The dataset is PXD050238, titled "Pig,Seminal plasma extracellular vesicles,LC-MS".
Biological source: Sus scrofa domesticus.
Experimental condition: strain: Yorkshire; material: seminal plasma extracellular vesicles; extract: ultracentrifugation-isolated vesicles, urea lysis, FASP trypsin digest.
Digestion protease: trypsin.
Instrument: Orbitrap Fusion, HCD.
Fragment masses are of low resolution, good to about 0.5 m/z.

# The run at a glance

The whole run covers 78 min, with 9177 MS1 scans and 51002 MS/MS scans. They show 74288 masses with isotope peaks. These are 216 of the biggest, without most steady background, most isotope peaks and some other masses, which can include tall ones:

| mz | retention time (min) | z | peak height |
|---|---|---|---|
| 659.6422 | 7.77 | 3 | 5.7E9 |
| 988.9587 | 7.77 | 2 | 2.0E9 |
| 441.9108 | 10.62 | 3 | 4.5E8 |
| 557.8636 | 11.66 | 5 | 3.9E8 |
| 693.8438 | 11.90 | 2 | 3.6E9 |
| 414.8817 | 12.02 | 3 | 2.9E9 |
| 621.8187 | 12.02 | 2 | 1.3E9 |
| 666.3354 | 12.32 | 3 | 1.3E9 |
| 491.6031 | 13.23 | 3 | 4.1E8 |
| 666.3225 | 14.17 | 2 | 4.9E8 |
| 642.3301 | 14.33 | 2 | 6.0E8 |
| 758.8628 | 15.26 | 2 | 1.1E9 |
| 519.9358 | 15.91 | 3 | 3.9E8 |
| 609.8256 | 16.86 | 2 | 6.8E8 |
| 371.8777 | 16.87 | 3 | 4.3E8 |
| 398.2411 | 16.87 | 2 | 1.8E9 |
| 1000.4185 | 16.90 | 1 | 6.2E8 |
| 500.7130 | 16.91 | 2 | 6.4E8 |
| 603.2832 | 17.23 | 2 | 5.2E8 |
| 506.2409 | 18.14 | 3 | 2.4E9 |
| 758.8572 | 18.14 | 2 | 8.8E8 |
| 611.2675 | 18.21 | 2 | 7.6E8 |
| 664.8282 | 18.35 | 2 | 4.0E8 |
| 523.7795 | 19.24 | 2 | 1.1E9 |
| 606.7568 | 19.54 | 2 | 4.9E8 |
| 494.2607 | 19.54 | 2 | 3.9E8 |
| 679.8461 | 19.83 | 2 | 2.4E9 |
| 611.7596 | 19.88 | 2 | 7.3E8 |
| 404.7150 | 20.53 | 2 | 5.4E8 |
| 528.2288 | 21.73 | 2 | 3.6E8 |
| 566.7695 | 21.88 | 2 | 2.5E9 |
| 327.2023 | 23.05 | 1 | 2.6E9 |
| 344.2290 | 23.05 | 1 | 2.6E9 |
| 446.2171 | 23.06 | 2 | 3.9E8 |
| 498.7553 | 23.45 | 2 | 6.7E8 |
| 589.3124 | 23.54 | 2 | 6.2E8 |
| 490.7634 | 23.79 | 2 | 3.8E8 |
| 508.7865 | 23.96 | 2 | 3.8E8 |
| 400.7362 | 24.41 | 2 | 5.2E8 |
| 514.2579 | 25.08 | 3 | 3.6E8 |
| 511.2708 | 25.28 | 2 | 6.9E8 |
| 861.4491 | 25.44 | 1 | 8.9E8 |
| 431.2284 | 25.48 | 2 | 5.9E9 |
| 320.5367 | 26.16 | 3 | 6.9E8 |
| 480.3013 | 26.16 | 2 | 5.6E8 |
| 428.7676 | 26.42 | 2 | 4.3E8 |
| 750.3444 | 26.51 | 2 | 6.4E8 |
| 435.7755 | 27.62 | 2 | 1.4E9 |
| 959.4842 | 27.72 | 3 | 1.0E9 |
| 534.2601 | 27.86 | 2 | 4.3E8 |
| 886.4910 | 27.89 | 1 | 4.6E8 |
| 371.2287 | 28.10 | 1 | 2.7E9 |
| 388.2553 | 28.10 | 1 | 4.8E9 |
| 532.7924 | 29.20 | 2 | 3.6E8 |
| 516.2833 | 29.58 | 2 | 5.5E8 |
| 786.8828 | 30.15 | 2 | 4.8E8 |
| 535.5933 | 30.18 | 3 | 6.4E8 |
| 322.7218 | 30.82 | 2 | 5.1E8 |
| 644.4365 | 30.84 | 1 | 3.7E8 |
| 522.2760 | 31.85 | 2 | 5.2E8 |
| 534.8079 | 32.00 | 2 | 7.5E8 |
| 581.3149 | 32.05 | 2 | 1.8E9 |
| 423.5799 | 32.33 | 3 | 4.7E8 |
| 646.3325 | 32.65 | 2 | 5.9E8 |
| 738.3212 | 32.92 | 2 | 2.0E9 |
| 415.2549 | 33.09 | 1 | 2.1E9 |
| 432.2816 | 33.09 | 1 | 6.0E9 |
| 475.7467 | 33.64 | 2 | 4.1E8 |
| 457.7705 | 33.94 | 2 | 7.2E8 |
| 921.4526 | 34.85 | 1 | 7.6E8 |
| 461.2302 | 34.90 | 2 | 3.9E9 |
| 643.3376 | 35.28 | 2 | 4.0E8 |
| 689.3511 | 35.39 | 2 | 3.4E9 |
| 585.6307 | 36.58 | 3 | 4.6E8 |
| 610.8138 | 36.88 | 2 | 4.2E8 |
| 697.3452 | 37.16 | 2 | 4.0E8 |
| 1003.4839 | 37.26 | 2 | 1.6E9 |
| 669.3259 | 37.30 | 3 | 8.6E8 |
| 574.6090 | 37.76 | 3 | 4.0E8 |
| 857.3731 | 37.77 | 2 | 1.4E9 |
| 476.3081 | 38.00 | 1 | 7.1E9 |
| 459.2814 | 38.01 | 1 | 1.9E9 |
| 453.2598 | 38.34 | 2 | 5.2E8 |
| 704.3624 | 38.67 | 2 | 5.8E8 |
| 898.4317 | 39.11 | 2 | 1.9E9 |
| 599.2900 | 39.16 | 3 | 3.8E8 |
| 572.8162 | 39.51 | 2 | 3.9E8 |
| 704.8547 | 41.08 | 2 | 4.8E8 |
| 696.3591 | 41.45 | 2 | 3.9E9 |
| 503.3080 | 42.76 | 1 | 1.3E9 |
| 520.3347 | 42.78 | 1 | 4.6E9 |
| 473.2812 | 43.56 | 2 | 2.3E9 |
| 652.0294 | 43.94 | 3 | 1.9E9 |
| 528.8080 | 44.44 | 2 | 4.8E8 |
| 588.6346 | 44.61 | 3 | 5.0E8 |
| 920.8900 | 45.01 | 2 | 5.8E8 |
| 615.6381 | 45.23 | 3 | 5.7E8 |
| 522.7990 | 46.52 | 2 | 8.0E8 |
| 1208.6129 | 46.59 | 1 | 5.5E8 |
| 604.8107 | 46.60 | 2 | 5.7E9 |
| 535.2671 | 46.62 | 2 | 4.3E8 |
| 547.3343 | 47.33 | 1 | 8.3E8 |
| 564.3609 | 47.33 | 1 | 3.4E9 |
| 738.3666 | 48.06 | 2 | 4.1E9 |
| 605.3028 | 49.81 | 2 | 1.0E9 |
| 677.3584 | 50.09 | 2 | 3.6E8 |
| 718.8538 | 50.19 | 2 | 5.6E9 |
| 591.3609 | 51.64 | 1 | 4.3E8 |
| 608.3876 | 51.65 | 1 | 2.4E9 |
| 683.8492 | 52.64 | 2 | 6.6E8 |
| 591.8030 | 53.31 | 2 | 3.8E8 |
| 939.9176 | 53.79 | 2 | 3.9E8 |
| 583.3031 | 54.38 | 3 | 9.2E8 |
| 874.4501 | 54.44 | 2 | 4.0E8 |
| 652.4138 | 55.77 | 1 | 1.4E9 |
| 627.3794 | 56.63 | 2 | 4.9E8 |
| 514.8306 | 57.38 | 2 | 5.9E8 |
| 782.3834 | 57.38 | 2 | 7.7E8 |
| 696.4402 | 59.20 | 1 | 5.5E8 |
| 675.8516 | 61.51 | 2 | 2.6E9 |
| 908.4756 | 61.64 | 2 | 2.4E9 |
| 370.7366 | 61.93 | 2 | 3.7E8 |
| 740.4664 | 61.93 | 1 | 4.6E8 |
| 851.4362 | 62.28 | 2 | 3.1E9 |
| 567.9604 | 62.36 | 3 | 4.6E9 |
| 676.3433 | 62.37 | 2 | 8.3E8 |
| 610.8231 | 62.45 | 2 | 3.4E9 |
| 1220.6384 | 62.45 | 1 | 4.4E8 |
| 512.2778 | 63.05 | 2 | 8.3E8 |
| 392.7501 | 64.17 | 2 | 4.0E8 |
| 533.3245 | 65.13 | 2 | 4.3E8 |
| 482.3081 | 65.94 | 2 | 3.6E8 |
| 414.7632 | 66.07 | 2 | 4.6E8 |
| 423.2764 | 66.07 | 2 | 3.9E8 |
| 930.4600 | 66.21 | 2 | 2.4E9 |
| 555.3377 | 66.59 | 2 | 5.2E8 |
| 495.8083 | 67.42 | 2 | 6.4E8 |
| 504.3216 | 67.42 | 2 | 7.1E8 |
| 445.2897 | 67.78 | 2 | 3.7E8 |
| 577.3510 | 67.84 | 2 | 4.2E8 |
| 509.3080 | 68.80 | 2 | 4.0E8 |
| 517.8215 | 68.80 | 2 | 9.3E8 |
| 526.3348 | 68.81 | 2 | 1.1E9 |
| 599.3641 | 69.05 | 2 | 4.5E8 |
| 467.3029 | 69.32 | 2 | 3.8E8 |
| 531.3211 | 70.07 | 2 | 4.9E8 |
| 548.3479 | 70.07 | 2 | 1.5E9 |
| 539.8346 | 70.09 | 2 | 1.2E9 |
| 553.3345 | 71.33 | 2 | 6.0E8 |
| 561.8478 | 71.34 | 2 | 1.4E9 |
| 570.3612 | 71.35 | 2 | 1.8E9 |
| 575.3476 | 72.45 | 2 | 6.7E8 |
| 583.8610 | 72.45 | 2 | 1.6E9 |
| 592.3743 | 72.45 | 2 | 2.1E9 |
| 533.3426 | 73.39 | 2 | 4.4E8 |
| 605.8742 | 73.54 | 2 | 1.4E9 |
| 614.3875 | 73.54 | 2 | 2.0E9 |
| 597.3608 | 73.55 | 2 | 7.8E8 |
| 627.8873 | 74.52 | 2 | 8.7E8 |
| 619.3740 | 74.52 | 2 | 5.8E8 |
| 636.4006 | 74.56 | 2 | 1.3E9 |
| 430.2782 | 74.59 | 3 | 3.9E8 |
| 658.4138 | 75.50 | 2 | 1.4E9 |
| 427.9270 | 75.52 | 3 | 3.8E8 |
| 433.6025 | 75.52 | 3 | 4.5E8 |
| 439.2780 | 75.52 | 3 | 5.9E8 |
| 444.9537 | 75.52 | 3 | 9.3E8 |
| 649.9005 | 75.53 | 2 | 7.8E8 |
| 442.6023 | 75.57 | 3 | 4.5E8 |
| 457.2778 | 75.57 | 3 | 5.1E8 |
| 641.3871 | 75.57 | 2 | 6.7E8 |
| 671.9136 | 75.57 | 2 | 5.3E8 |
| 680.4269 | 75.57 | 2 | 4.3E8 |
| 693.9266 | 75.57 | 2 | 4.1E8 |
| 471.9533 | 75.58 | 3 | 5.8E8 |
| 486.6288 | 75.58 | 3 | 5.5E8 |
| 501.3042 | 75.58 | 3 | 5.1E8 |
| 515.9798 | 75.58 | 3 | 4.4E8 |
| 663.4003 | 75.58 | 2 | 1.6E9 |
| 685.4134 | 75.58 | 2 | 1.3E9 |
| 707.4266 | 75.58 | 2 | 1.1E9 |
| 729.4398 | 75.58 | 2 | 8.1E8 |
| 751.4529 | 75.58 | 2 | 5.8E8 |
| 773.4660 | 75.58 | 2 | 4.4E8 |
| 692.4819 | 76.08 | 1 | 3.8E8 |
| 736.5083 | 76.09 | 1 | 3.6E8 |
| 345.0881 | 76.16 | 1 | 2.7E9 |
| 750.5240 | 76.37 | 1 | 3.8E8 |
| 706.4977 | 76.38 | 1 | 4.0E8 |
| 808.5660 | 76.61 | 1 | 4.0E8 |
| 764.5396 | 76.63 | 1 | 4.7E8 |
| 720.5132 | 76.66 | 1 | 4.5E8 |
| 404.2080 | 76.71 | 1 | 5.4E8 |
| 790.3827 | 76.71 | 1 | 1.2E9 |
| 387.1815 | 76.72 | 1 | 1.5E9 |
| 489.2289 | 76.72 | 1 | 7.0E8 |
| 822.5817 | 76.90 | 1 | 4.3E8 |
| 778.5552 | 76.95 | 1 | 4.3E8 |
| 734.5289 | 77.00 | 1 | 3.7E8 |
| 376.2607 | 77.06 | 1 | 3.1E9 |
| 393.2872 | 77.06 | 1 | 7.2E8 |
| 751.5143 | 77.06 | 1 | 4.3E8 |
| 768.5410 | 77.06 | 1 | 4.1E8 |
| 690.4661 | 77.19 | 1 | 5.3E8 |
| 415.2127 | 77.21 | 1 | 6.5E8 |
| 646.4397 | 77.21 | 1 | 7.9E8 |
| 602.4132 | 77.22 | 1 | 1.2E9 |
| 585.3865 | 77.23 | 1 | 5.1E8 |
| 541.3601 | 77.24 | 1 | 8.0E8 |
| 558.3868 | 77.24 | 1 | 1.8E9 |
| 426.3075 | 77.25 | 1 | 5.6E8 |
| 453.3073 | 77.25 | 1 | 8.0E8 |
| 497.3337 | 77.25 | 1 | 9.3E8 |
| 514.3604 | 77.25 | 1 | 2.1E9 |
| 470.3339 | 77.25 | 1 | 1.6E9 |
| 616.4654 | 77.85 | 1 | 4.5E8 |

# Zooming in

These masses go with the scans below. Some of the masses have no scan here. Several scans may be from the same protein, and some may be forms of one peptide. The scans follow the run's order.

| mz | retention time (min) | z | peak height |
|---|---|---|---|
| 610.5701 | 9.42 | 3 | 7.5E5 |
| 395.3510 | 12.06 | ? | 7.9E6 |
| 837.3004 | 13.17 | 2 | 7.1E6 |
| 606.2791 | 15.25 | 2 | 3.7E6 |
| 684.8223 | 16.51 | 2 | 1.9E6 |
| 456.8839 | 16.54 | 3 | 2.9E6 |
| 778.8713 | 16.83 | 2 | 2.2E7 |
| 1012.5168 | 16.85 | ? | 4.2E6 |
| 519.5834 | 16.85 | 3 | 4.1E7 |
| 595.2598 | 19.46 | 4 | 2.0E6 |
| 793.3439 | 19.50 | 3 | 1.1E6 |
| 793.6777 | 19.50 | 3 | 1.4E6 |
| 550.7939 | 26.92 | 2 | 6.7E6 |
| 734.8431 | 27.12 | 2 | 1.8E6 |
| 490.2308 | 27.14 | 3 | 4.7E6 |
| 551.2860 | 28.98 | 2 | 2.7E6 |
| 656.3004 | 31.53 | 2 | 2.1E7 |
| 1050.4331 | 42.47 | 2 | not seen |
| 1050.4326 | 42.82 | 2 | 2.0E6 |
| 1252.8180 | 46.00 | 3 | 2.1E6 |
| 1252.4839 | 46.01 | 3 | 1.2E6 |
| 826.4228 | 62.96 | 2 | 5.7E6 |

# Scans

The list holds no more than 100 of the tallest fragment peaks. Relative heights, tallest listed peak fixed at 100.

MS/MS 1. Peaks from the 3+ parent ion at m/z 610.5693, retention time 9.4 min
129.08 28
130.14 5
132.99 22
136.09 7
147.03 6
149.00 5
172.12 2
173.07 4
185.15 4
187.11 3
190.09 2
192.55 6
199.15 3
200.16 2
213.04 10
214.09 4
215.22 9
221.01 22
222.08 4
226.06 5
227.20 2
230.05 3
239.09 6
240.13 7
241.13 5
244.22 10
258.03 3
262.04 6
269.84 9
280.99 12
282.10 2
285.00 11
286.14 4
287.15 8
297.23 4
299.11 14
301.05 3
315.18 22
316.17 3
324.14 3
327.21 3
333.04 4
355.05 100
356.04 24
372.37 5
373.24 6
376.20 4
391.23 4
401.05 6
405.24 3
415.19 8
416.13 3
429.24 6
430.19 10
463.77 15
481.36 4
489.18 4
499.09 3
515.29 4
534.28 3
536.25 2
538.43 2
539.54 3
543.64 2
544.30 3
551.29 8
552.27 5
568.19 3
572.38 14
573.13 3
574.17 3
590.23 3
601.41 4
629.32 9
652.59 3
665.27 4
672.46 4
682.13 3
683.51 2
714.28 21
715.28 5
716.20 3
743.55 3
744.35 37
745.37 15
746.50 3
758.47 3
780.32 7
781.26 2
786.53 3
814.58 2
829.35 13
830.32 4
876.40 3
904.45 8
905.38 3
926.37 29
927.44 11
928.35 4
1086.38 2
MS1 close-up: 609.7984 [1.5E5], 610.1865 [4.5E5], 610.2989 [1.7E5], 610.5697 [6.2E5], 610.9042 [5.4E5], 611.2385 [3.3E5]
Marked peaks:
a1 or y1-H2O: 129.08
imm(Y): 136.09
y2-H2O: 244.22
b3-H2O: 297.23
b3: 315.18
y3: 391.23
y6++: 415.19
y7++: 463.77
y4: 551.29
b5: 572.38
b6: 629.32
y5: 714.28
y5 iso1: 715.28
b7: 744.35
b7 iso1: 745.37
y6: 829.35
y6 iso1: 830.32
b8: 904.45
b8 iso1: 905.38
y7: 926.37
y7 iso1: 927.44
y8: 1086.38
Peptide: RGTPC[+57.0215]GDC[+57.0215]PDYC[+57.0215]EDK, probability 99%
Source protein: Cysteine rich secretory protein 1 (CRISP1, A0A8D0S0L0)

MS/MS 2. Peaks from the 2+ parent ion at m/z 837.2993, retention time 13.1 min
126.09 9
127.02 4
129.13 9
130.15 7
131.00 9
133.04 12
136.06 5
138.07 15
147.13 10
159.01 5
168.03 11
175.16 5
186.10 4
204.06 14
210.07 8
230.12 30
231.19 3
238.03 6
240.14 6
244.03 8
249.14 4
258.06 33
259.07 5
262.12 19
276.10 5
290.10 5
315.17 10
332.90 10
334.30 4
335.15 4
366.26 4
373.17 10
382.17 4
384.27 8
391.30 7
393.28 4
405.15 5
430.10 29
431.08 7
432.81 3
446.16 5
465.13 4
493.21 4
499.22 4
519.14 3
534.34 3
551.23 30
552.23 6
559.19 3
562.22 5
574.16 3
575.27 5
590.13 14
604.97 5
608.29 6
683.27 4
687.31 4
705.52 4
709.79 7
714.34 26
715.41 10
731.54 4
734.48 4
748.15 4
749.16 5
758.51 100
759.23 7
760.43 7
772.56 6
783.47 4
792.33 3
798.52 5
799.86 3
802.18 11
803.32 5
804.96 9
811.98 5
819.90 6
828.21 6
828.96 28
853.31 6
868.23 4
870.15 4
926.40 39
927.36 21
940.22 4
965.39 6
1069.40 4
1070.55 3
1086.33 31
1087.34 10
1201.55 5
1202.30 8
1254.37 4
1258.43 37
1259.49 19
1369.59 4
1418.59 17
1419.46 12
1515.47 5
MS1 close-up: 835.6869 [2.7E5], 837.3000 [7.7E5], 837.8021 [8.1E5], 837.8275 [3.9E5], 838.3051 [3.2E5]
Against scan 1, the neutral mass is about 156.10 Da lighter. Recurring here: that scan's y3, y4, y5, y7 and y8. Shifted by that mass: scan 1's b3 to 159.01 (b2 here), b8 to 748.15 (b7 here).
Marked peaks:
y1-H2O: 129.13
a2: 131.00
imm(Y): 136.06
y1: 147.13
b2: 159.01
y2: 262.12
y3-H2O: 373.17
y3: 391.30
y4: 551.23
y4 iso1: 552.23
y11++: 709.79
y5: 714.34
y5 iso1: 715.41
b7: 748.15
y12++: 758.51
y7: 926.40
y7 iso1: 927.36
y8-NH3: 1069.40
y8: 1086.33
y8 iso1: 1087.34
y9: 1201.55
y10: 1258.43
y10 iso1: 1259.49
y11: 1418.59
y11 iso1: 1419.46
y12: 1515.47
Peptide: GTPC[+57.0215]GDC[+57.0215]PDYC[+57.0215]EDK, probability 99%
Source protein: Cysteine rich secretory protein 1 (CRISP1, A0A8D0S0L0)

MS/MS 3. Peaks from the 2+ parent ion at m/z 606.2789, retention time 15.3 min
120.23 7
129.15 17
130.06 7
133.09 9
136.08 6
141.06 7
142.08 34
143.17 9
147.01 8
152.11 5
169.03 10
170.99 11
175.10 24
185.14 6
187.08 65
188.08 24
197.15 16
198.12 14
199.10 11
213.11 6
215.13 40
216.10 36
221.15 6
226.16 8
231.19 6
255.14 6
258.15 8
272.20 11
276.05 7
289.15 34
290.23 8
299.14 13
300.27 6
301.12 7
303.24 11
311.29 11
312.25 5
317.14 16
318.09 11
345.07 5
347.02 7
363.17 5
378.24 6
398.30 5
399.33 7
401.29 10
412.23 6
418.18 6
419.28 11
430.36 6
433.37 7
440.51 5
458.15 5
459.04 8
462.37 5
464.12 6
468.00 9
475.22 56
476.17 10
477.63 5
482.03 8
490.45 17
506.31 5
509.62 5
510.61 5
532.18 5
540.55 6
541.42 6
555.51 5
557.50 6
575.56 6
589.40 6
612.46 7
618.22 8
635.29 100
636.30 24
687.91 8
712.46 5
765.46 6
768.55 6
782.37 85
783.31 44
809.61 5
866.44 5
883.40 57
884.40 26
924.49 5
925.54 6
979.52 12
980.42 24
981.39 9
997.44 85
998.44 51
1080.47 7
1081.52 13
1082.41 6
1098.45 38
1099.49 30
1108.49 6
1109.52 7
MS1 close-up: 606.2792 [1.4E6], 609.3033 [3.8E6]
Marked peaks:
y1: 175.10
a2: 187.08
b2-H2O: 197.15
b2: 215.13
y2-NH3: 272.20
y2: 289.15
a3: 301.12
b3-H2O: 311.29
b4-H2O: 412.23
y3: 418.18
b4: 430.36
y4-NH3: 458.15
y4: 475.22
y4 iso1: 476.17
y5-NH3: 618.22
y5: 635.29
y5 iso1: 636.30
y6: 782.37
y6 iso1: 783.31
y7-NH3: 866.44
y7: 883.40
y7 iso1: 884.40
y8-NH3: 980.42
y8-NH3 iso1: 981.39
y8: 997.44
y8 iso1: 998.44
y9-H2O: 1080.47
y9-NH3: 1081.52
y9-NH3 iso1: 1082.41
y9: 1098.45
y9 iso1: 1099.49
Peptide: ITNTFC[+57.0215]GENR, probability 99%
Source protein: Cysteine rich secretory protein 1 (CRISP1, A0A8D0S0L0)

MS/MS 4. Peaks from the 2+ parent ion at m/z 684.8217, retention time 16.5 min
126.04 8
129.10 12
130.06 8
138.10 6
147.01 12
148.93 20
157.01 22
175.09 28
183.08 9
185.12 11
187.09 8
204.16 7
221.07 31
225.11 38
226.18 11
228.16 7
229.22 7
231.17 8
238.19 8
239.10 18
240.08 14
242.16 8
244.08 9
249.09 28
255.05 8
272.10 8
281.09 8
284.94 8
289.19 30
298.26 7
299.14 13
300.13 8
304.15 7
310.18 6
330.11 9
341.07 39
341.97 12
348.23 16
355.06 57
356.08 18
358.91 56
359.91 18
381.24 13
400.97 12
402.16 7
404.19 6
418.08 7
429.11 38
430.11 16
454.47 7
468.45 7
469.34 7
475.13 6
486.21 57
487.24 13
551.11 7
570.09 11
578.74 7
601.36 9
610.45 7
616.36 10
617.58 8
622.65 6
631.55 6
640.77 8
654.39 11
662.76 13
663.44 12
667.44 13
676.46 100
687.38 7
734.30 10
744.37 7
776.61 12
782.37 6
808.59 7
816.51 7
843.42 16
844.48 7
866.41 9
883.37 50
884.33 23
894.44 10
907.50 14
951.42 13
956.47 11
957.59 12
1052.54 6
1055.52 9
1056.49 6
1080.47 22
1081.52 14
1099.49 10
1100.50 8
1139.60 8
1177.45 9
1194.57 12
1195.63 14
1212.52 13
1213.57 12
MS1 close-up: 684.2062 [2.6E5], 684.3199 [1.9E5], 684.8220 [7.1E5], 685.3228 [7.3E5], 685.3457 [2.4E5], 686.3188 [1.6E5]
Against scan 3, this peptide measures about 157.09 Da heavier. The peaks in common include scan 3's y1, y2, y3, y4, y6 and y7.
Marked peaks:
a1: 129.10
y1-H2O: 157.01
y1: 175.09
a2: 242.16
y2-NH3: 272.10
y2: 289.19
y3: 418.08
b4-NH3: 469.34
y4: 475.13
b4: 486.21
b4 iso1: 487.24
b6: 734.30
y6: 782.37
a7 or y7-NH3: 866.41
y7: 883.37
y7 iso1: 884.33
b7: 894.44
b8: 951.42
a9: 1052.54
b9: 1080.47
b9 iso1: 1081.52
y9: 1099.49
y9 iso1: 1100.50
b10-NH3: 1177.45
b10: 1194.57
y10: 1212.52
y10 iso1: 1213.57
Peptide: RITN[+0.9840]TFC[+57.0215]GENR, probability 98%
Source protein: Cysteine rich secretory protein 1 (CRISP1, A0A8D0S0L0)

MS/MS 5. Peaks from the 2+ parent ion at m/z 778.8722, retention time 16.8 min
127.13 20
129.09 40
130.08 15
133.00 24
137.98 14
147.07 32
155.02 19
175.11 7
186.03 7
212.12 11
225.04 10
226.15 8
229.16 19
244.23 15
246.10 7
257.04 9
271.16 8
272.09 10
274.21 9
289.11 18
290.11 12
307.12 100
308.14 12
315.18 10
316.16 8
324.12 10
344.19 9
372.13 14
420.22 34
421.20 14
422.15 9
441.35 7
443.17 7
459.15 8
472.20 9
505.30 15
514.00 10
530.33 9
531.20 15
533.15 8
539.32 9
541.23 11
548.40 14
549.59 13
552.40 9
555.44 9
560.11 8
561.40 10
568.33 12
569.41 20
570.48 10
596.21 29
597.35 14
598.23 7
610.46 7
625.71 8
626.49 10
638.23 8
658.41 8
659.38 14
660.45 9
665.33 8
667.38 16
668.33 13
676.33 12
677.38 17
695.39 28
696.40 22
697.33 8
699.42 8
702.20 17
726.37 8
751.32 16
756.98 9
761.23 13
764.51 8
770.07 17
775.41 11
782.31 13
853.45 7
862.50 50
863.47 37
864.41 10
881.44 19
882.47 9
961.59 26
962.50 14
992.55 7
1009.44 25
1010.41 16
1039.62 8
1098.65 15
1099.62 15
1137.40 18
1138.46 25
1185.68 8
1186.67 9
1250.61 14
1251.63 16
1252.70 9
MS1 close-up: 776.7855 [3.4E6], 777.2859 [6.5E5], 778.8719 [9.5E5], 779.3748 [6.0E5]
Marked peaks:
a2: 127.13
y1-H2O: 129.09
y1: 147.07
b2: 155.02
b3: 212.12
y2-H2O: 289.11
y2: 307.12
a4: 344.19
b4: 372.13
y3: 420.22
b5: 459.15
y4-H2O: 530.33
y4-NH3: 531.20
y4: 548.40
b6: 596.21
b6 iso1: 597.35
y5-H2O: 658.41
y5: 676.33
b7: 695.39
parent-H2O++: 770.07
y6: 775.41
b8: 782.31
a9: 853.45
y7: 862.50
b9: 881.44
b9 iso1: 882.47
y8: 961.59
y8 iso1: 962.50
b10-NH3: 992.55
b10: 1009.44
b10 iso1: 1010.41
y9: 1098.65
b11: 1137.40
y10: 1185.68
b12: 1250.61
Peptide: GPGC[+57.0215]SHVSVQQLC[+57.0215]K, probability 99%
Source protein: Cysteine rich secretory protein 1 (CRISP1, A0A8D0S0L0)

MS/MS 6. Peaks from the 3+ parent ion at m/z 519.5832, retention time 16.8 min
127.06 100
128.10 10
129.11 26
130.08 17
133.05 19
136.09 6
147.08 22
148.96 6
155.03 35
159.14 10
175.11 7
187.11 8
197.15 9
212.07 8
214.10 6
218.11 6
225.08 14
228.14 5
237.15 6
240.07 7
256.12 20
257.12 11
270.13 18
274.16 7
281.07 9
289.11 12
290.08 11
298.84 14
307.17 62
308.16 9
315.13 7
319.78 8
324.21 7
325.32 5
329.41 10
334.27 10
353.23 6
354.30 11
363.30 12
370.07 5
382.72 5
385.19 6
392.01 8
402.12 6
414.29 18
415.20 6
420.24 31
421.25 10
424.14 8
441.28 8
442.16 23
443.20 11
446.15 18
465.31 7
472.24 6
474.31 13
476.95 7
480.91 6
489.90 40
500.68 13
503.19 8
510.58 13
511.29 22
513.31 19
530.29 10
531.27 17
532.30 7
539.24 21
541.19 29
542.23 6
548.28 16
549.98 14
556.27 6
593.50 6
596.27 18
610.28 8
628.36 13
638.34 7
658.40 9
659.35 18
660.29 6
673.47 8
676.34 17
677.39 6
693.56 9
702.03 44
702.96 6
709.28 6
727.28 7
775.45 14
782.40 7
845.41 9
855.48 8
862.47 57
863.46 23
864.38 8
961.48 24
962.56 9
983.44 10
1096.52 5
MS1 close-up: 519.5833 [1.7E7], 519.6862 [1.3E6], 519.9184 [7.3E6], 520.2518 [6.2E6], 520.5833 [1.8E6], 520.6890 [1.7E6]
The same neutral mass as scan 5, in a different charge state and at about the same time. Recurring here: that scan's y1, y2, y3, y4, y5, y6, y7 and y8.
Marked peaks:
a2: 127.06
y1-H2O: 129.11
y1: 147.08
b2: 155.03
b3: 212.07
y2-H2O: 289.11
b6++: 298.84
y2: 307.17
y3: 420.24
y3 iso1: 421.25
y4-H2O: 530.29
y4-NH3: 531.27
y4-NH3 iso1: 532.30
y4: 548.28
y9++: 549.98
y10++: 593.50
b6: 596.27
y5-NH3: 659.35
y5-NH3 iso1: 660.29
y11++: 673.47
y5: 676.34
y5 iso1: 677.39
y12++: 702.03
y6: 775.45
b8: 782.40
y7-NH3: 845.41
y7: 862.47
y7 iso1: 863.46
y8: 961.48
y8 iso1: 962.56
Peptide: GPGC[+57.0215]SHVSVQQLC[+57.0215]K, probability 99%
Source protein: Cysteine rich secretory protein 1 (CRISP1, A0A8D0S0L0)

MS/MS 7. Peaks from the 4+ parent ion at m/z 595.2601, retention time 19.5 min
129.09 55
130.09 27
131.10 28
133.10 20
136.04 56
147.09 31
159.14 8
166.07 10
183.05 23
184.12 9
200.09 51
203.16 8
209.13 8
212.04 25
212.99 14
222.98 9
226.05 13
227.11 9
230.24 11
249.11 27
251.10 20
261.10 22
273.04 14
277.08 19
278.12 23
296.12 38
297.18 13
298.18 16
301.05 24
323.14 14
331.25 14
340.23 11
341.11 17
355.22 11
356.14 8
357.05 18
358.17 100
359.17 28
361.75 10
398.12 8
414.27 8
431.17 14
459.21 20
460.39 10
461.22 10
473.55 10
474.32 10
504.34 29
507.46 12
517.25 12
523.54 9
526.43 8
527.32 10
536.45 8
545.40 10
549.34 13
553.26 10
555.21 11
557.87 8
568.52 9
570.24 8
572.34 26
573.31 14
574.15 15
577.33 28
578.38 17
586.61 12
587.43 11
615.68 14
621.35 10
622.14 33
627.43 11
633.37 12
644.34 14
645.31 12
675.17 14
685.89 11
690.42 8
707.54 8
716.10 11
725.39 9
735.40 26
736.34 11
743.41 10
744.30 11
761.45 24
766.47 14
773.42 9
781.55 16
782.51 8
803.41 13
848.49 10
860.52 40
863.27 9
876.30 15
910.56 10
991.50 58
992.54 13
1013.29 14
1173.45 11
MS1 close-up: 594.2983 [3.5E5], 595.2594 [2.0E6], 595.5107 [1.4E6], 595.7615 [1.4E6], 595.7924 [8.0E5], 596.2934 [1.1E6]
Marked peaks:
y1-H2O: 129.09
a2 or y2++: 131.10
imm(Y): 136.04
y1: 147.09
b2: 159.14
b4++: 230.24
y2: 261.10
b3-H2O: 278.12
b3: 296.12
y3-H2O: 340.23
y3: 358.17
y3 iso1: 359.17
b4: 459.21
y5-NH3: 570.24
b5: 572.34
y6: 644.34
y11++: 685.89
y7: 773.42
b12++: 803.41
b7: 848.49
Peptide: SAHYLYIC[+57.0215]HYC[+57.0215]HEGNDPNK, probability 99%
Source protein: Cysteine rich secretory protein 1 (CRISP1, A0A8D0S0L0)

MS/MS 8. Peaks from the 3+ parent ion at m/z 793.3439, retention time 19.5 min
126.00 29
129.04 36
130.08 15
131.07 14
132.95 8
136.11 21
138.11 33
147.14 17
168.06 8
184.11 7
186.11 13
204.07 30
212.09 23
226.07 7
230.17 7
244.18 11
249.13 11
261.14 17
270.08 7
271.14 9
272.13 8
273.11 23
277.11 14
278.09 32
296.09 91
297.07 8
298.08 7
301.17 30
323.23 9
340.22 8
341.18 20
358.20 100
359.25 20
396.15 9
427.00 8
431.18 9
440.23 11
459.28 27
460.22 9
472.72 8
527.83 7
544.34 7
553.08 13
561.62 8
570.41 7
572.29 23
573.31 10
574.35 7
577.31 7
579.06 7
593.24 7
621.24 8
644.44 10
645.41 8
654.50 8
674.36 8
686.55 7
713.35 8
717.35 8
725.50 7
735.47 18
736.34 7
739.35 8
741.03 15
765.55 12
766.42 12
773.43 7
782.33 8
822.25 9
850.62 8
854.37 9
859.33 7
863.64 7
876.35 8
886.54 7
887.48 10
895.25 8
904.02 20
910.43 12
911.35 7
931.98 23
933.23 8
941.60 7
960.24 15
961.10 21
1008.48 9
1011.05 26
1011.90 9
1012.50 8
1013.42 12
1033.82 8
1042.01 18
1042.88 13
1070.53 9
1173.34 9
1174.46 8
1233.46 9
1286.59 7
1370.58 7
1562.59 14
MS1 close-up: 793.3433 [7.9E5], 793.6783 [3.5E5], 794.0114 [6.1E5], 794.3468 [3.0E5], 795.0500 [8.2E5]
The same neutral mass as scan 7, in a different charge state and at about the same time. Recurring here: that scan's b4, b4++, b5, y1, y2, y3, y6 and y7.
Marked peaks:
y1-H2O: 129.04
imm(Y): 136.11
y1: 147.14
b4++: 230.17
y2-NH3: 244.18
y2: 261.14
b3-H2O: 278.09
b3: 296.09
y3-H2O: 340.22
y3-NH3: 341.18
y3: 358.20
y3 iso1: 359.25
a4 or b10-H2O+++: 431.18
b4: 459.28
b4 iso1: 460.22
a5: 544.34
b5: 572.29
y6: 644.44
b6-H2O: 717.35
y7: 773.43
y13++: 822.25
b14-H2O++: 887.48
y14++: 904.02
y8: 910.43
y8 iso1: 911.35
b8: 1008.48
b16++: 1011.05
y16++: 1042.01
y9: 1070.53
y10: 1233.46
y11: 1370.58
Peptide: SAHYLYIC[+57.0215]HYC[+57.0215]HEGNDPNK, probability 99%
Source protein: Cysteine rich secretory protein 1 (CRISP1, A0A8D0S0L0)

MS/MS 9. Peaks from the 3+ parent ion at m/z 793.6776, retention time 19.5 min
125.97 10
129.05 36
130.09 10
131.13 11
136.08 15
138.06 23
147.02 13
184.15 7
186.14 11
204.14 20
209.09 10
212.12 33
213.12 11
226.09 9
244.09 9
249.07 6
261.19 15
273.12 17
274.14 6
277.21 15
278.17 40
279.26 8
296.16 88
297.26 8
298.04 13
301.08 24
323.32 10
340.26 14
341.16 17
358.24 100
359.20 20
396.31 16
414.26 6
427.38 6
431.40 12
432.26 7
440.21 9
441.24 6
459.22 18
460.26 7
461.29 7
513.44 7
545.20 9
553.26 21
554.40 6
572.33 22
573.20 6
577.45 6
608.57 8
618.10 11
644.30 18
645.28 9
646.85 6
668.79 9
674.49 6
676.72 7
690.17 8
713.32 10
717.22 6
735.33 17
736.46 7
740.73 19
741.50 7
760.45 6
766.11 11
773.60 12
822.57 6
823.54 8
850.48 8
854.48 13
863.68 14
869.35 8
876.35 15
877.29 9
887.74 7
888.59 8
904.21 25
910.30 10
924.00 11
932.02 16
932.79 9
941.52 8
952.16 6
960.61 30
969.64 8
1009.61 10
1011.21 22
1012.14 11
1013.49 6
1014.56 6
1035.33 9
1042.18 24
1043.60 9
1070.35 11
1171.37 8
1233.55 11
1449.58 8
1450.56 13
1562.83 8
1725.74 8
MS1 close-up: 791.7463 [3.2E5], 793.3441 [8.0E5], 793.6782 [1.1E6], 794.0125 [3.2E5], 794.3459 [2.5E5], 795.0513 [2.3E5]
Marked peaks:
y1-H2O: 129.05
a2 or y2++: 131.13
imm(Y): 136.08
y1: 147.02
y2: 261.19
b3-H2O: 278.17
b3: 296.16
y3-H2O: 340.26
y3-NH3: 341.16
y3: 358.24
y3 iso1: 359.20
b4: 459.22
b4 iso1: 460.26
b5: 572.33
y6: 644.30
y6 iso1: 645.28
y11-H2O++: 676.72
b6: 735.33
b6 iso1: 736.46
y17+++: 740.73
y12++: 766.11
y13++: 822.57
y14++: 904.21
y8: 910.30
y15++: 960.61
b16++: 1011.21
y16++: 1042.18
y9: 1070.35
y10: 1233.55
Peptide: SAHYLYIC[+57.0215]HYC[+57.0215]HEGNDPNK as its M+1 isotope, probability 99%
Source protein: Cysteine rich secretory protein 1 (CRISP1, A0A8D0S0L0)

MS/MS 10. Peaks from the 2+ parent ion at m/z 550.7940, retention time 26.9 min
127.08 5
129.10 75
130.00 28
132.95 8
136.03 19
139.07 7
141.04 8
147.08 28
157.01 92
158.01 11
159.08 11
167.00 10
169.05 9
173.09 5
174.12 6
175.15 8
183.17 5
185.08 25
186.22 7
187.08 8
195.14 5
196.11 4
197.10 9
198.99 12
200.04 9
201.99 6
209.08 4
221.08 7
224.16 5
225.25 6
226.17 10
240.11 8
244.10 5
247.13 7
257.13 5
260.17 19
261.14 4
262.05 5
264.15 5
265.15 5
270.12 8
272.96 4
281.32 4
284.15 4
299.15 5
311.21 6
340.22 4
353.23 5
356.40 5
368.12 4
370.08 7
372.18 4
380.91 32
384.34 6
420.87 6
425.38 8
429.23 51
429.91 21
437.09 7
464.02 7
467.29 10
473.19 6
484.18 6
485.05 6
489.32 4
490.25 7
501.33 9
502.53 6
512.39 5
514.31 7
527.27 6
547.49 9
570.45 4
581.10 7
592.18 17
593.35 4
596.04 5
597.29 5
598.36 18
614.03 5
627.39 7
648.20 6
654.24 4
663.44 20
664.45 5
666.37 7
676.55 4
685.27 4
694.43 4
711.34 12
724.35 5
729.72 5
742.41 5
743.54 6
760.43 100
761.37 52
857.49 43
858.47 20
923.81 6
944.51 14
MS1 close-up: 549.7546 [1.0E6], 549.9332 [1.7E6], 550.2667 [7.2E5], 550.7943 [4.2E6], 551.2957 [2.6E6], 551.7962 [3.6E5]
Marked peaks:
a2: 129.10
b2-H2O: 139.07
y1: 147.08
b2: 157.01
b3-H2O: 226.17
b3: 244.10
y2: 260.17
y7++: 380.91
y8++: 429.23
y5: 592.18
y5 iso1: 593.35
y6: 663.44
y6 iso1: 664.45
y7-H2O: 742.41
y7: 760.43
y7 iso1: 761.37
y8: 857.49
y8 iso1: 858.47
y9: 944.51
Peptide: GVSPPASNMLK, probability 99%
Source protein: Cysteine rich secretory protein 1 (CRISP1, A0A8D0S0L0)

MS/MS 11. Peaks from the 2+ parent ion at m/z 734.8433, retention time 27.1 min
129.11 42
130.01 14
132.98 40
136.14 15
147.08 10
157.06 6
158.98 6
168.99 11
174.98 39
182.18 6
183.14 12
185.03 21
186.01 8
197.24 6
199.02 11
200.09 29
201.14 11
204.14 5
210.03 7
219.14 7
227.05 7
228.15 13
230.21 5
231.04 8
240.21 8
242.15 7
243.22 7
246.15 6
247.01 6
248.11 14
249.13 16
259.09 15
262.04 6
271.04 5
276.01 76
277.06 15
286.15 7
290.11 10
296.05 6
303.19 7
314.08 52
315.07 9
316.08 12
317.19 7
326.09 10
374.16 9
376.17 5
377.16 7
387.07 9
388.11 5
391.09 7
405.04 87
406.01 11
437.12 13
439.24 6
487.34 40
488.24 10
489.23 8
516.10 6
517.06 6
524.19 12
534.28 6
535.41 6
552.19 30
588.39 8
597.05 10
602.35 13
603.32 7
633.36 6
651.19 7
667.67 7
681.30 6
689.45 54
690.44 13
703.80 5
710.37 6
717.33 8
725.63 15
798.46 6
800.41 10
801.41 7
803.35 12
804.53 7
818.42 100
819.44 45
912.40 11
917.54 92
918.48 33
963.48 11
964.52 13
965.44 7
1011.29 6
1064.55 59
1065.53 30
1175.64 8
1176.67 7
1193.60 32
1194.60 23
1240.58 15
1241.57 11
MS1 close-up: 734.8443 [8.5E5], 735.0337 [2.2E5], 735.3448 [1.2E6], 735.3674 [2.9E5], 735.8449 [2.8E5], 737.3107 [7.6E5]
Marked peaks:
y1-H2O: 157.06
y1: 174.98
a2: 248.11
b2: 276.01
y2-NH3: 286.15
y2: 303.19
a3: 377.16
b3-H2O: 387.07
b3: 405.04
b3 iso1: 406.01
y4: 487.34
y4 iso1: 488.24
a4: 524.19
b4-H2O: 534.28
b4: 552.19
y5: 602.35
y5 iso1: 603.32
b5-H2O: 633.36
b5: 651.19
y6: 689.45
y6 iso1: 690.44
parent-H2O++: 725.63
y7-H2O: 800.41
y7: 818.42
y7 iso1: 819.44
y8: 917.54
y8 iso1: 918.48
y9: 1064.55
y9 iso1: 1065.53
y10-H2O: 1175.64
y10: 1193.60
y10 iso1: 1194.60
Peptide: DC[+57.0215]EFVESN[+0.9840]ALKR, probability 98%
Source protein: Cysteine rich secretory protein 1 (CRISP1, A0A8D0S0L0)

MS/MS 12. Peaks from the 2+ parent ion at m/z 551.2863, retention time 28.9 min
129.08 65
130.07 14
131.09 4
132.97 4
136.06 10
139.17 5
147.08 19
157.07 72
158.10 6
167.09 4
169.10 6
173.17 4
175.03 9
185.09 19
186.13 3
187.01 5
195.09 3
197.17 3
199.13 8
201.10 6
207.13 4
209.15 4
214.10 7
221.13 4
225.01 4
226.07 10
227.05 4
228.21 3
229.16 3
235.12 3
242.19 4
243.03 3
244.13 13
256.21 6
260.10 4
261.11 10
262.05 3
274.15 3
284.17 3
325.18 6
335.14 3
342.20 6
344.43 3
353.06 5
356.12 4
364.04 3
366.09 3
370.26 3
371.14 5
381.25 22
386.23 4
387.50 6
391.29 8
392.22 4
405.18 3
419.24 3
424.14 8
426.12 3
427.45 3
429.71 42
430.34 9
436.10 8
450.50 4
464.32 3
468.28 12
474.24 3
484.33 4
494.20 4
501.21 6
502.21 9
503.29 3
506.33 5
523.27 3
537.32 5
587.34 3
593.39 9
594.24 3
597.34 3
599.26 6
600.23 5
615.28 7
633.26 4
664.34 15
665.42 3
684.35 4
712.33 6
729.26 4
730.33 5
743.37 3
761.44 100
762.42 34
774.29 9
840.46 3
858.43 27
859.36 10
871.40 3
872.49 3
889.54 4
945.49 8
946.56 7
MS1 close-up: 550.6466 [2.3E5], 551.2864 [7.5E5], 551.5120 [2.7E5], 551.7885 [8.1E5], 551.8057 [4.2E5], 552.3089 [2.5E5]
Compared with scan 10, this peptide measures about 0.98 Da heavier. Shared peaks include scan 10's b2, b3, y1, y7++ and y8++.
Marked peaks:
a2: 129.08
b2-H2O: 139.17
y1: 147.08
b2: 157.07
b3-H2O: 226.07
y2-H2O: 242.19
b3: 244.13
y7++: 381.25
y3: 391.29
y8++: 429.71
y4: 506.33
y5: 593.39
y5 iso1: 594.24
y6: 664.34
y6 iso1: 665.42
y7-H2O: 743.37
y7: 761.44
y7 iso1: 762.42
y8-H2O: 840.46
y8: 858.43
y8 iso1: 859.36
y9: 945.49
Peptide: GVSPPASN[+0.9840]MLK, probability 98%
Source protein: Cysteine rich secretory protein 1 (CRISP1, A0A8D0S0L0)

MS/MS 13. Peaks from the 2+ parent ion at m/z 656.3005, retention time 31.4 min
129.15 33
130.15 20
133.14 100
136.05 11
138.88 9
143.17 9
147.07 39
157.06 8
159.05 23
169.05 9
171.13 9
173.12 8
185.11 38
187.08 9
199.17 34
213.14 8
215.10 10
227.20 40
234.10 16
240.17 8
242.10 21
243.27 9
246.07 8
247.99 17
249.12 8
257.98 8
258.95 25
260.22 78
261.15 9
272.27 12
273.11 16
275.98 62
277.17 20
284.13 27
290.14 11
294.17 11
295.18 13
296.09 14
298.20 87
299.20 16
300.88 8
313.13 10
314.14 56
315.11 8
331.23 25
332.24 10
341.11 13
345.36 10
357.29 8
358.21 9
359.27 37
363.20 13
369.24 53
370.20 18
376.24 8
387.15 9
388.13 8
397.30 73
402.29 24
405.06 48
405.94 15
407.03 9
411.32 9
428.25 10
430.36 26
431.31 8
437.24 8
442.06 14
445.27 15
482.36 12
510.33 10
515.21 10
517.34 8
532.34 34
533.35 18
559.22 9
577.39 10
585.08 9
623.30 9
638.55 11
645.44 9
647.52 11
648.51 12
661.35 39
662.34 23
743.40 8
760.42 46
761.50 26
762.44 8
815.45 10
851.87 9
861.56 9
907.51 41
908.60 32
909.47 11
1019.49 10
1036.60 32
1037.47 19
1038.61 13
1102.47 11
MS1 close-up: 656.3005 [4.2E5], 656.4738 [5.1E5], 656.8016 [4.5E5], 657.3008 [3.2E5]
Against scan 11, this peptide measures about 157.09 Da lighter. Recurring here: that scan's b2 and b3. Moved by the same mass: that scan's y5 to 445.27 (y4 here), y6 to 532.34 (y5 here), y7 to 661.35 (y6 here), y8 to 760.42 (y7 here), y9 to 907.51 (y8 here).
Marked peaks:
y1-H2O: 129.15
y1: 147.07
a2: 247.99
b2-H2O: 257.98
y2: 260.22
b2: 275.98
y3: 331.23
b3-H2O: 387.15
b3: 405.06
b3 iso1: 405.94
y4-NH3: 428.25
y4: 445.27
y5: 532.34
parent-H2O++: 647.52
y6: 661.35
y7-NH3: 743.40
y7: 760.42
y7 iso1: 761.50
y8: 907.51
y9-NH3: 1019.49
y9: 1036.60
y9 iso1: 1037.47
Peptide: DC[+57.0215]EFVESNALK, probability 99%
Source protein: Cysteine rich secretory protein 1 (CRISP1, A0A8D0S0L0)

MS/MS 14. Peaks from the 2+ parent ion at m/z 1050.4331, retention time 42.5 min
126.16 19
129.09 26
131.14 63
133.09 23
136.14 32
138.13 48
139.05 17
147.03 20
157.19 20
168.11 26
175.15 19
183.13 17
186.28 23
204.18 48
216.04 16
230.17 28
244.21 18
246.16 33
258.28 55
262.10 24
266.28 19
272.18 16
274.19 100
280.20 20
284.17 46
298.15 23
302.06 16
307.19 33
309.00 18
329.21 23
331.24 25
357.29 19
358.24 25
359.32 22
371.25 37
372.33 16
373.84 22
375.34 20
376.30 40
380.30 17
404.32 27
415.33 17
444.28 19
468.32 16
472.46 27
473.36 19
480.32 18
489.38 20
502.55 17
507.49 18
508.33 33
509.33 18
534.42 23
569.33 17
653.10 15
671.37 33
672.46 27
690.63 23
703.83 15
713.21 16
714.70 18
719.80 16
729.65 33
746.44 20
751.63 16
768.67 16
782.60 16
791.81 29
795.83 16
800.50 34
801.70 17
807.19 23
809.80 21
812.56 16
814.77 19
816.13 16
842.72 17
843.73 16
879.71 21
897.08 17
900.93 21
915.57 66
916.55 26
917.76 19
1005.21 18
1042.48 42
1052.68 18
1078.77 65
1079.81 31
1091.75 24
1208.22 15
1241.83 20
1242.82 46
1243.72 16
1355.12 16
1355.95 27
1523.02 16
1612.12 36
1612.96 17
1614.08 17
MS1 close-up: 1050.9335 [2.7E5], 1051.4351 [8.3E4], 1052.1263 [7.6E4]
Marked peaks:
imm(Y): 136.14
y1: 147.03
a2: 246.16
b2: 274.19
y2: 307.19
b3-H2O: 357.29
b3: 375.34
y3-NH3: 404.32
b4-NH3: 472.46
b4: 489.38
y4: 508.33
b5-NH3: 569.33
y5: 671.37
b6: 746.44
y6: 800.50
y7: 915.57
y7 iso1: 916.55
y8: 1078.77
y8 iso1: 1079.81
y12: 1612.12
y12 iso1: 1612.96
Peptide: LC[+57.0215]TNPC[+57.0215]LYYDEYSNC[+57.0215]K, probability 99%
Source protein: Cysteine rich secretory protein 1 (CRISP1, A0A8D0S0L0)

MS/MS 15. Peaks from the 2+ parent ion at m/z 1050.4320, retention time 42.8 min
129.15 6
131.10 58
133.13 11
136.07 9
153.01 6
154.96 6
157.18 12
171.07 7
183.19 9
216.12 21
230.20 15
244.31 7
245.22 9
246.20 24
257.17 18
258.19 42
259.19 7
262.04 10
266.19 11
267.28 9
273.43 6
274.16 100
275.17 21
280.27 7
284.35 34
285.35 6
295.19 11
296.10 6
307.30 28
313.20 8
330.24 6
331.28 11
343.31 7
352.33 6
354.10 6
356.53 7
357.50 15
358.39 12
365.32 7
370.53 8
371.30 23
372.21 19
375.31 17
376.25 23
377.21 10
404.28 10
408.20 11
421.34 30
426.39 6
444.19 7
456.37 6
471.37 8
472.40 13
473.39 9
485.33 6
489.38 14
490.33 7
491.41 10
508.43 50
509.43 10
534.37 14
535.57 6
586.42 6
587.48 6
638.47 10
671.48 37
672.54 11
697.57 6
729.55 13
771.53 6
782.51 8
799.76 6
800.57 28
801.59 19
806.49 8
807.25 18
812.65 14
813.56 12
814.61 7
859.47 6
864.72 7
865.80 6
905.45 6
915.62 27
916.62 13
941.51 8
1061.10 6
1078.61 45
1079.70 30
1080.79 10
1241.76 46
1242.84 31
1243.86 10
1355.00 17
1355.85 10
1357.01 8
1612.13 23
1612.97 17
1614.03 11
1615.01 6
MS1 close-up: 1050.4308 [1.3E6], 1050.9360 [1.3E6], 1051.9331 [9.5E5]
The same precursor as scan 14 and at about the same time. Recurring here: scan 14's b3, b4, y2, y4, y5, y6, y7 and y8.
Marked peaks:
b2: 274.16
y2: 307.30
b3: 375.31
y3-NH3: 404.28
y3: 421.34
b4-H2O: 471.37
b4-NH3: 472.40
b4: 489.38
y4-NH3: 491.41
y4: 508.43
y4 iso1: 509.43
b5: 586.42
y5: 671.48
y5 iso1: 672.54
b6-NH3: 729.55
y6-H2O: 782.51
y6: 800.57
y12++: 806.49
b7: 859.47
y7: 915.62
y7 iso1: 916.62
y8: 1078.61
y8 iso1: 1079.70
y9: 1241.76
y9 iso1: 1242.84
Peptide: LC[+57.0215]TNPC[+57.0215]LYYDEYSNC[+57.0215]K, probability 99%
Source protein: Cysteine rich secretory protein 1 (CRISP1, A0A8D0S0L0)

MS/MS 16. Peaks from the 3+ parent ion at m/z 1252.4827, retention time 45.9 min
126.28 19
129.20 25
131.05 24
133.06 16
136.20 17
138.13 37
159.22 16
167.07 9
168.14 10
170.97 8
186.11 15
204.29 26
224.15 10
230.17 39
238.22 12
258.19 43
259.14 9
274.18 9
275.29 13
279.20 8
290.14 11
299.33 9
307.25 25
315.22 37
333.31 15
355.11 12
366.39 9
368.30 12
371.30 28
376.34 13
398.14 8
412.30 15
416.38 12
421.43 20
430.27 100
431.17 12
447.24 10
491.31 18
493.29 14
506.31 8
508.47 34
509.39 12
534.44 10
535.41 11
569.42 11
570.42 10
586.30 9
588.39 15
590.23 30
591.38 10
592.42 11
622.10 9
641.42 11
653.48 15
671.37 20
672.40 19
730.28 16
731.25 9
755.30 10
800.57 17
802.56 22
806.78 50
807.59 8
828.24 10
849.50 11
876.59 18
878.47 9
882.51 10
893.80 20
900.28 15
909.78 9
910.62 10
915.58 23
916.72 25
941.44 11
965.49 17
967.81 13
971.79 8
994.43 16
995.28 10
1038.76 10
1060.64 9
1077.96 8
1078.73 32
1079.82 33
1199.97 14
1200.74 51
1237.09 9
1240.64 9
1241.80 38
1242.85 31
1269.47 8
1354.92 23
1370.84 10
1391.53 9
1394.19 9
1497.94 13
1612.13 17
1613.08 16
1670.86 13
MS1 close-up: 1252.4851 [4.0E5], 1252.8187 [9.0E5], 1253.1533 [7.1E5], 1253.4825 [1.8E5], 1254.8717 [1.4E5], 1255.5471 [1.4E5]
Marked peaks:
imm(Y): 136.20
b2: 159.22
y2: 307.25
b4: 416.38
y3: 421.43
y4: 508.47
y4 iso1: 509.39
b6: 588.39
y5-H2O: 653.48
y5: 671.37
y6: 800.57
y12++: 806.78
y20+++: 878.47
y7: 915.58
y8-H2O: 1060.64
y8: 1078.73
y9: 1241.80
y9 iso1: 1242.85
y10: 1354.92
Peptide: GTPC[+57.0215]GDC[+57.0215]PDYC[+57.0215]EDKLC[+57.0215]TNPC[+57.0215]LYYDEYSNC[+57.0215]K as its M+1 isotope, probability 65%; alternatively GTPC[+57.0215]GDC[+57.0215]PDYC[+57.0215]EDKLC[+57.0215]TN[+0.9840]PC[+57.0215]LYYDEYSNC[+57.0215]K, probability 25%
The 1 Da shift has two readings: isotope or deamidation.
Source protein: Cysteine rich secretory protein 1 (CRISP1, A0A8D0S0L0)

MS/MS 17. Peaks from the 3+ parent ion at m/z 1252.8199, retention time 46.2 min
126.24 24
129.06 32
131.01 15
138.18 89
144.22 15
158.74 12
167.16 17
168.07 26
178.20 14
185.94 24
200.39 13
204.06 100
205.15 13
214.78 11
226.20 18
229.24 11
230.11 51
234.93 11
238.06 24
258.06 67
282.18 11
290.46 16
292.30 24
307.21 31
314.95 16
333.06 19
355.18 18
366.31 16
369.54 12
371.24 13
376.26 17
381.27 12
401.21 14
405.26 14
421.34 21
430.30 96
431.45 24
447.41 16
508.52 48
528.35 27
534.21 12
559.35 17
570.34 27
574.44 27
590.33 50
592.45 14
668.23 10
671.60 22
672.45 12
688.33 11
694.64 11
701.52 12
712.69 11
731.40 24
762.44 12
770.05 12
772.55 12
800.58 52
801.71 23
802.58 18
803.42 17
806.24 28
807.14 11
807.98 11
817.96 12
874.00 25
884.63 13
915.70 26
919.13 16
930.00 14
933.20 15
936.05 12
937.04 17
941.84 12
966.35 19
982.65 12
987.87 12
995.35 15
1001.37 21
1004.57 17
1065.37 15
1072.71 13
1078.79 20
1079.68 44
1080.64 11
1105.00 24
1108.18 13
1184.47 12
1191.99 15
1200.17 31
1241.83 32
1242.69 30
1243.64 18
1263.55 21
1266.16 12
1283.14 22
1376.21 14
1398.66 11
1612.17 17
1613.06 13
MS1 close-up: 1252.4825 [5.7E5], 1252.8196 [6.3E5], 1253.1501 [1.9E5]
Marked peaks:
b3++: 129.06
y2: 307.21
y3: 421.34
y4: 508.52
y5: 671.60
y5 iso1: 672.45
y6: 800.58
y6 iso1: 801.71
y7: 915.70
b18++: 1072.71
y8: 1078.79
y9: 1241.83
y9 iso1: 1242.69
Peptide: GTPC[+57.0215]GDC[+57.0215]PDYC[+57.0215]EDKLC[+57.0215]TNPC[+57.0215]LYYDEYSNC[+57.0215]K as its M+2 isotope, probability 85%
Source protein: Cysteine rich secretory protein 1 (CRISP1, A0A8D0S0L0)

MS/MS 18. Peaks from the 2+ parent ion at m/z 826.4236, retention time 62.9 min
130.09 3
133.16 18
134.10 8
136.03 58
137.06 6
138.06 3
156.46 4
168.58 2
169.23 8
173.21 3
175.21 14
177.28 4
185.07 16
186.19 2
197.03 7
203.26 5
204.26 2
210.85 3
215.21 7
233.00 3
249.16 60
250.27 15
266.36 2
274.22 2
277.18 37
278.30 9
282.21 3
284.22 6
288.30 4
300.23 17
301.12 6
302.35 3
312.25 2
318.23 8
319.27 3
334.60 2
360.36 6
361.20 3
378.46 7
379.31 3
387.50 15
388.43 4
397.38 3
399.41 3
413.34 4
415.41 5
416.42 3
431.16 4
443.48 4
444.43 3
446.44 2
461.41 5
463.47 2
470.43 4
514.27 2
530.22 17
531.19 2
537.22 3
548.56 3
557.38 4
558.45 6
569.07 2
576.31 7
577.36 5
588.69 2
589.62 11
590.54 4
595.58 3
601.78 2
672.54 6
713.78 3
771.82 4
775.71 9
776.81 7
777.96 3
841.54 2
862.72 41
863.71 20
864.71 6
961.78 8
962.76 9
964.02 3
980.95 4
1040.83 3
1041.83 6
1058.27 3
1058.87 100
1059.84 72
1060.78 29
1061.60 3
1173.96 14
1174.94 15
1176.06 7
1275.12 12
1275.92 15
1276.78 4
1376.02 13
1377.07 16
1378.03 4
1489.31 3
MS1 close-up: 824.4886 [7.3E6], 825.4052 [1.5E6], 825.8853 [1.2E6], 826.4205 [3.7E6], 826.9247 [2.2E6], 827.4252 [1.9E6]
Marked peaks:
y1: 175.21
a2: 249.16
b2: 277.18
b3-H2O: 360.36
b3: 378.46
y3: 387.50
y3 iso1: 388.43
b4-H2O: 461.41
y9++: 530.22
y5: 589.62
y5 iso1: 590.54
y6: 775.71
y7: 862.72
y7 iso1: 863.71
y8: 961.78
y9-H2O: 1040.83
y9-NH3: 1041.83
y9: 1058.87
y9 iso1: 1059.84
y10: 1173.96
y11: 1275.12
y12: 1376.02
Peptide: YLTTDPVSWSN[+0.9840]VIR, probability 98%
Source protein: Cysteine rich secretory protein 1 (CRISP1, A0A8D0S0L0)

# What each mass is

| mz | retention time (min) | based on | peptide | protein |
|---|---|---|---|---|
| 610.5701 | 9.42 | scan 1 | RGTPC[+57.0215]GDC[+57.0215]PDYC[+57.0215]EDK | CRISP1 |
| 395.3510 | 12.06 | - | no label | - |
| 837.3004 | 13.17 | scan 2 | GTPC[+57.0215]GDC[+57.0215]PDYC[+57.0215]EDK | CRISP1 |
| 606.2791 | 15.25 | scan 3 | ITNTFC[+57.0215]GENR | CRISP1 |
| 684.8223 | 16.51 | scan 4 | RITN[+0.9840]TFC[+57.0215]GENR | CRISP1 |
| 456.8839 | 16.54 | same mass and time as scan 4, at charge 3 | RITN[+0.9840]TFC[+57.0215]GENR | CRISP1 |
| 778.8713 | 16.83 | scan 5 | GPGC[+57.0215]SHVSVQQLC[+57.0215]K | CRISP1 |
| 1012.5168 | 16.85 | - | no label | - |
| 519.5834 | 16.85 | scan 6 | GPGC[+57.0215]SHVSVQQLC[+57.0215]K | CRISP1 |
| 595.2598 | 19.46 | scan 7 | SAHYLYIC[+57.0215]HYC[+57.0215]HEGNDPNK | CRISP1 |
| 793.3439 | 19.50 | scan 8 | SAHYLYIC[+57.0215]HYC[+57.0215]HEGNDPNK | CRISP1 |
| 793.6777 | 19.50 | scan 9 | SAHYLYIC[+57.0215]HYC[+57.0215]HEGNDPNK as its M+1 isotope | CRISP1 |
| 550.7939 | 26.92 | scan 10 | GVSPPASNMLK | CRISP1 |
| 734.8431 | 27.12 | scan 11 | DC[+57.0215]EFVESN[+0.9840]ALKR | CRISP1 |
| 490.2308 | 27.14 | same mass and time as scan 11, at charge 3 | DC[+57.0215]EFVESN[+0.9840]ALKR | CRISP1 |
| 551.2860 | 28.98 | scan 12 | GVSPPASN[+0.9840]MLK | CRISP1 |
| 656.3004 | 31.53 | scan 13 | DC[+57.0215]EFVESNALK | CRISP1 |
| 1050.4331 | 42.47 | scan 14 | LC[+57.0215]TNPC[+57.0215]LYYDEYSNC[+57.0215]K | CRISP1 |
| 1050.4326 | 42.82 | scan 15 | LC[+57.0215]TNPC[+57.0215]LYYDEYSNC[+57.0215]K | CRISP1 |
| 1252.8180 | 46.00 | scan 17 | GTPC[+57.0215]GDC[+57.0215]PDYC[+57.0215]EDKLC[+57.0215]TNPC[+57.0215]LYYDEYSNC[+57.0215]K as its M+2 isotope | CRISP1 |
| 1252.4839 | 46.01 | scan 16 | GTPC[+57.0215]GDC[+57.0215]PDYC[+57.0215]EDKLC[+57.0215]TNPC[+57.0215]LYYDEYSNC[+57.0215]K as its M+1 isotope (uncertain) | CRISP1 |
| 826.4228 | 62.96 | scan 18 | YLTTDPVSWSN[+0.9840]VIR | CRISP1 |

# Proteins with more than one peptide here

- Scans 1, 2, 3, 4, 5, 6, 7, 8, 9, 10, 11, 12, 13, 14, 15, 16, 17 and 18: 12 peptides of Cysteine rich secretory protein 1 (CRISP1, A0A8D0S0L0). These scans cover residues 54-64, 81-117, 166-184, 191-221 and 226-239 of its 249 residues.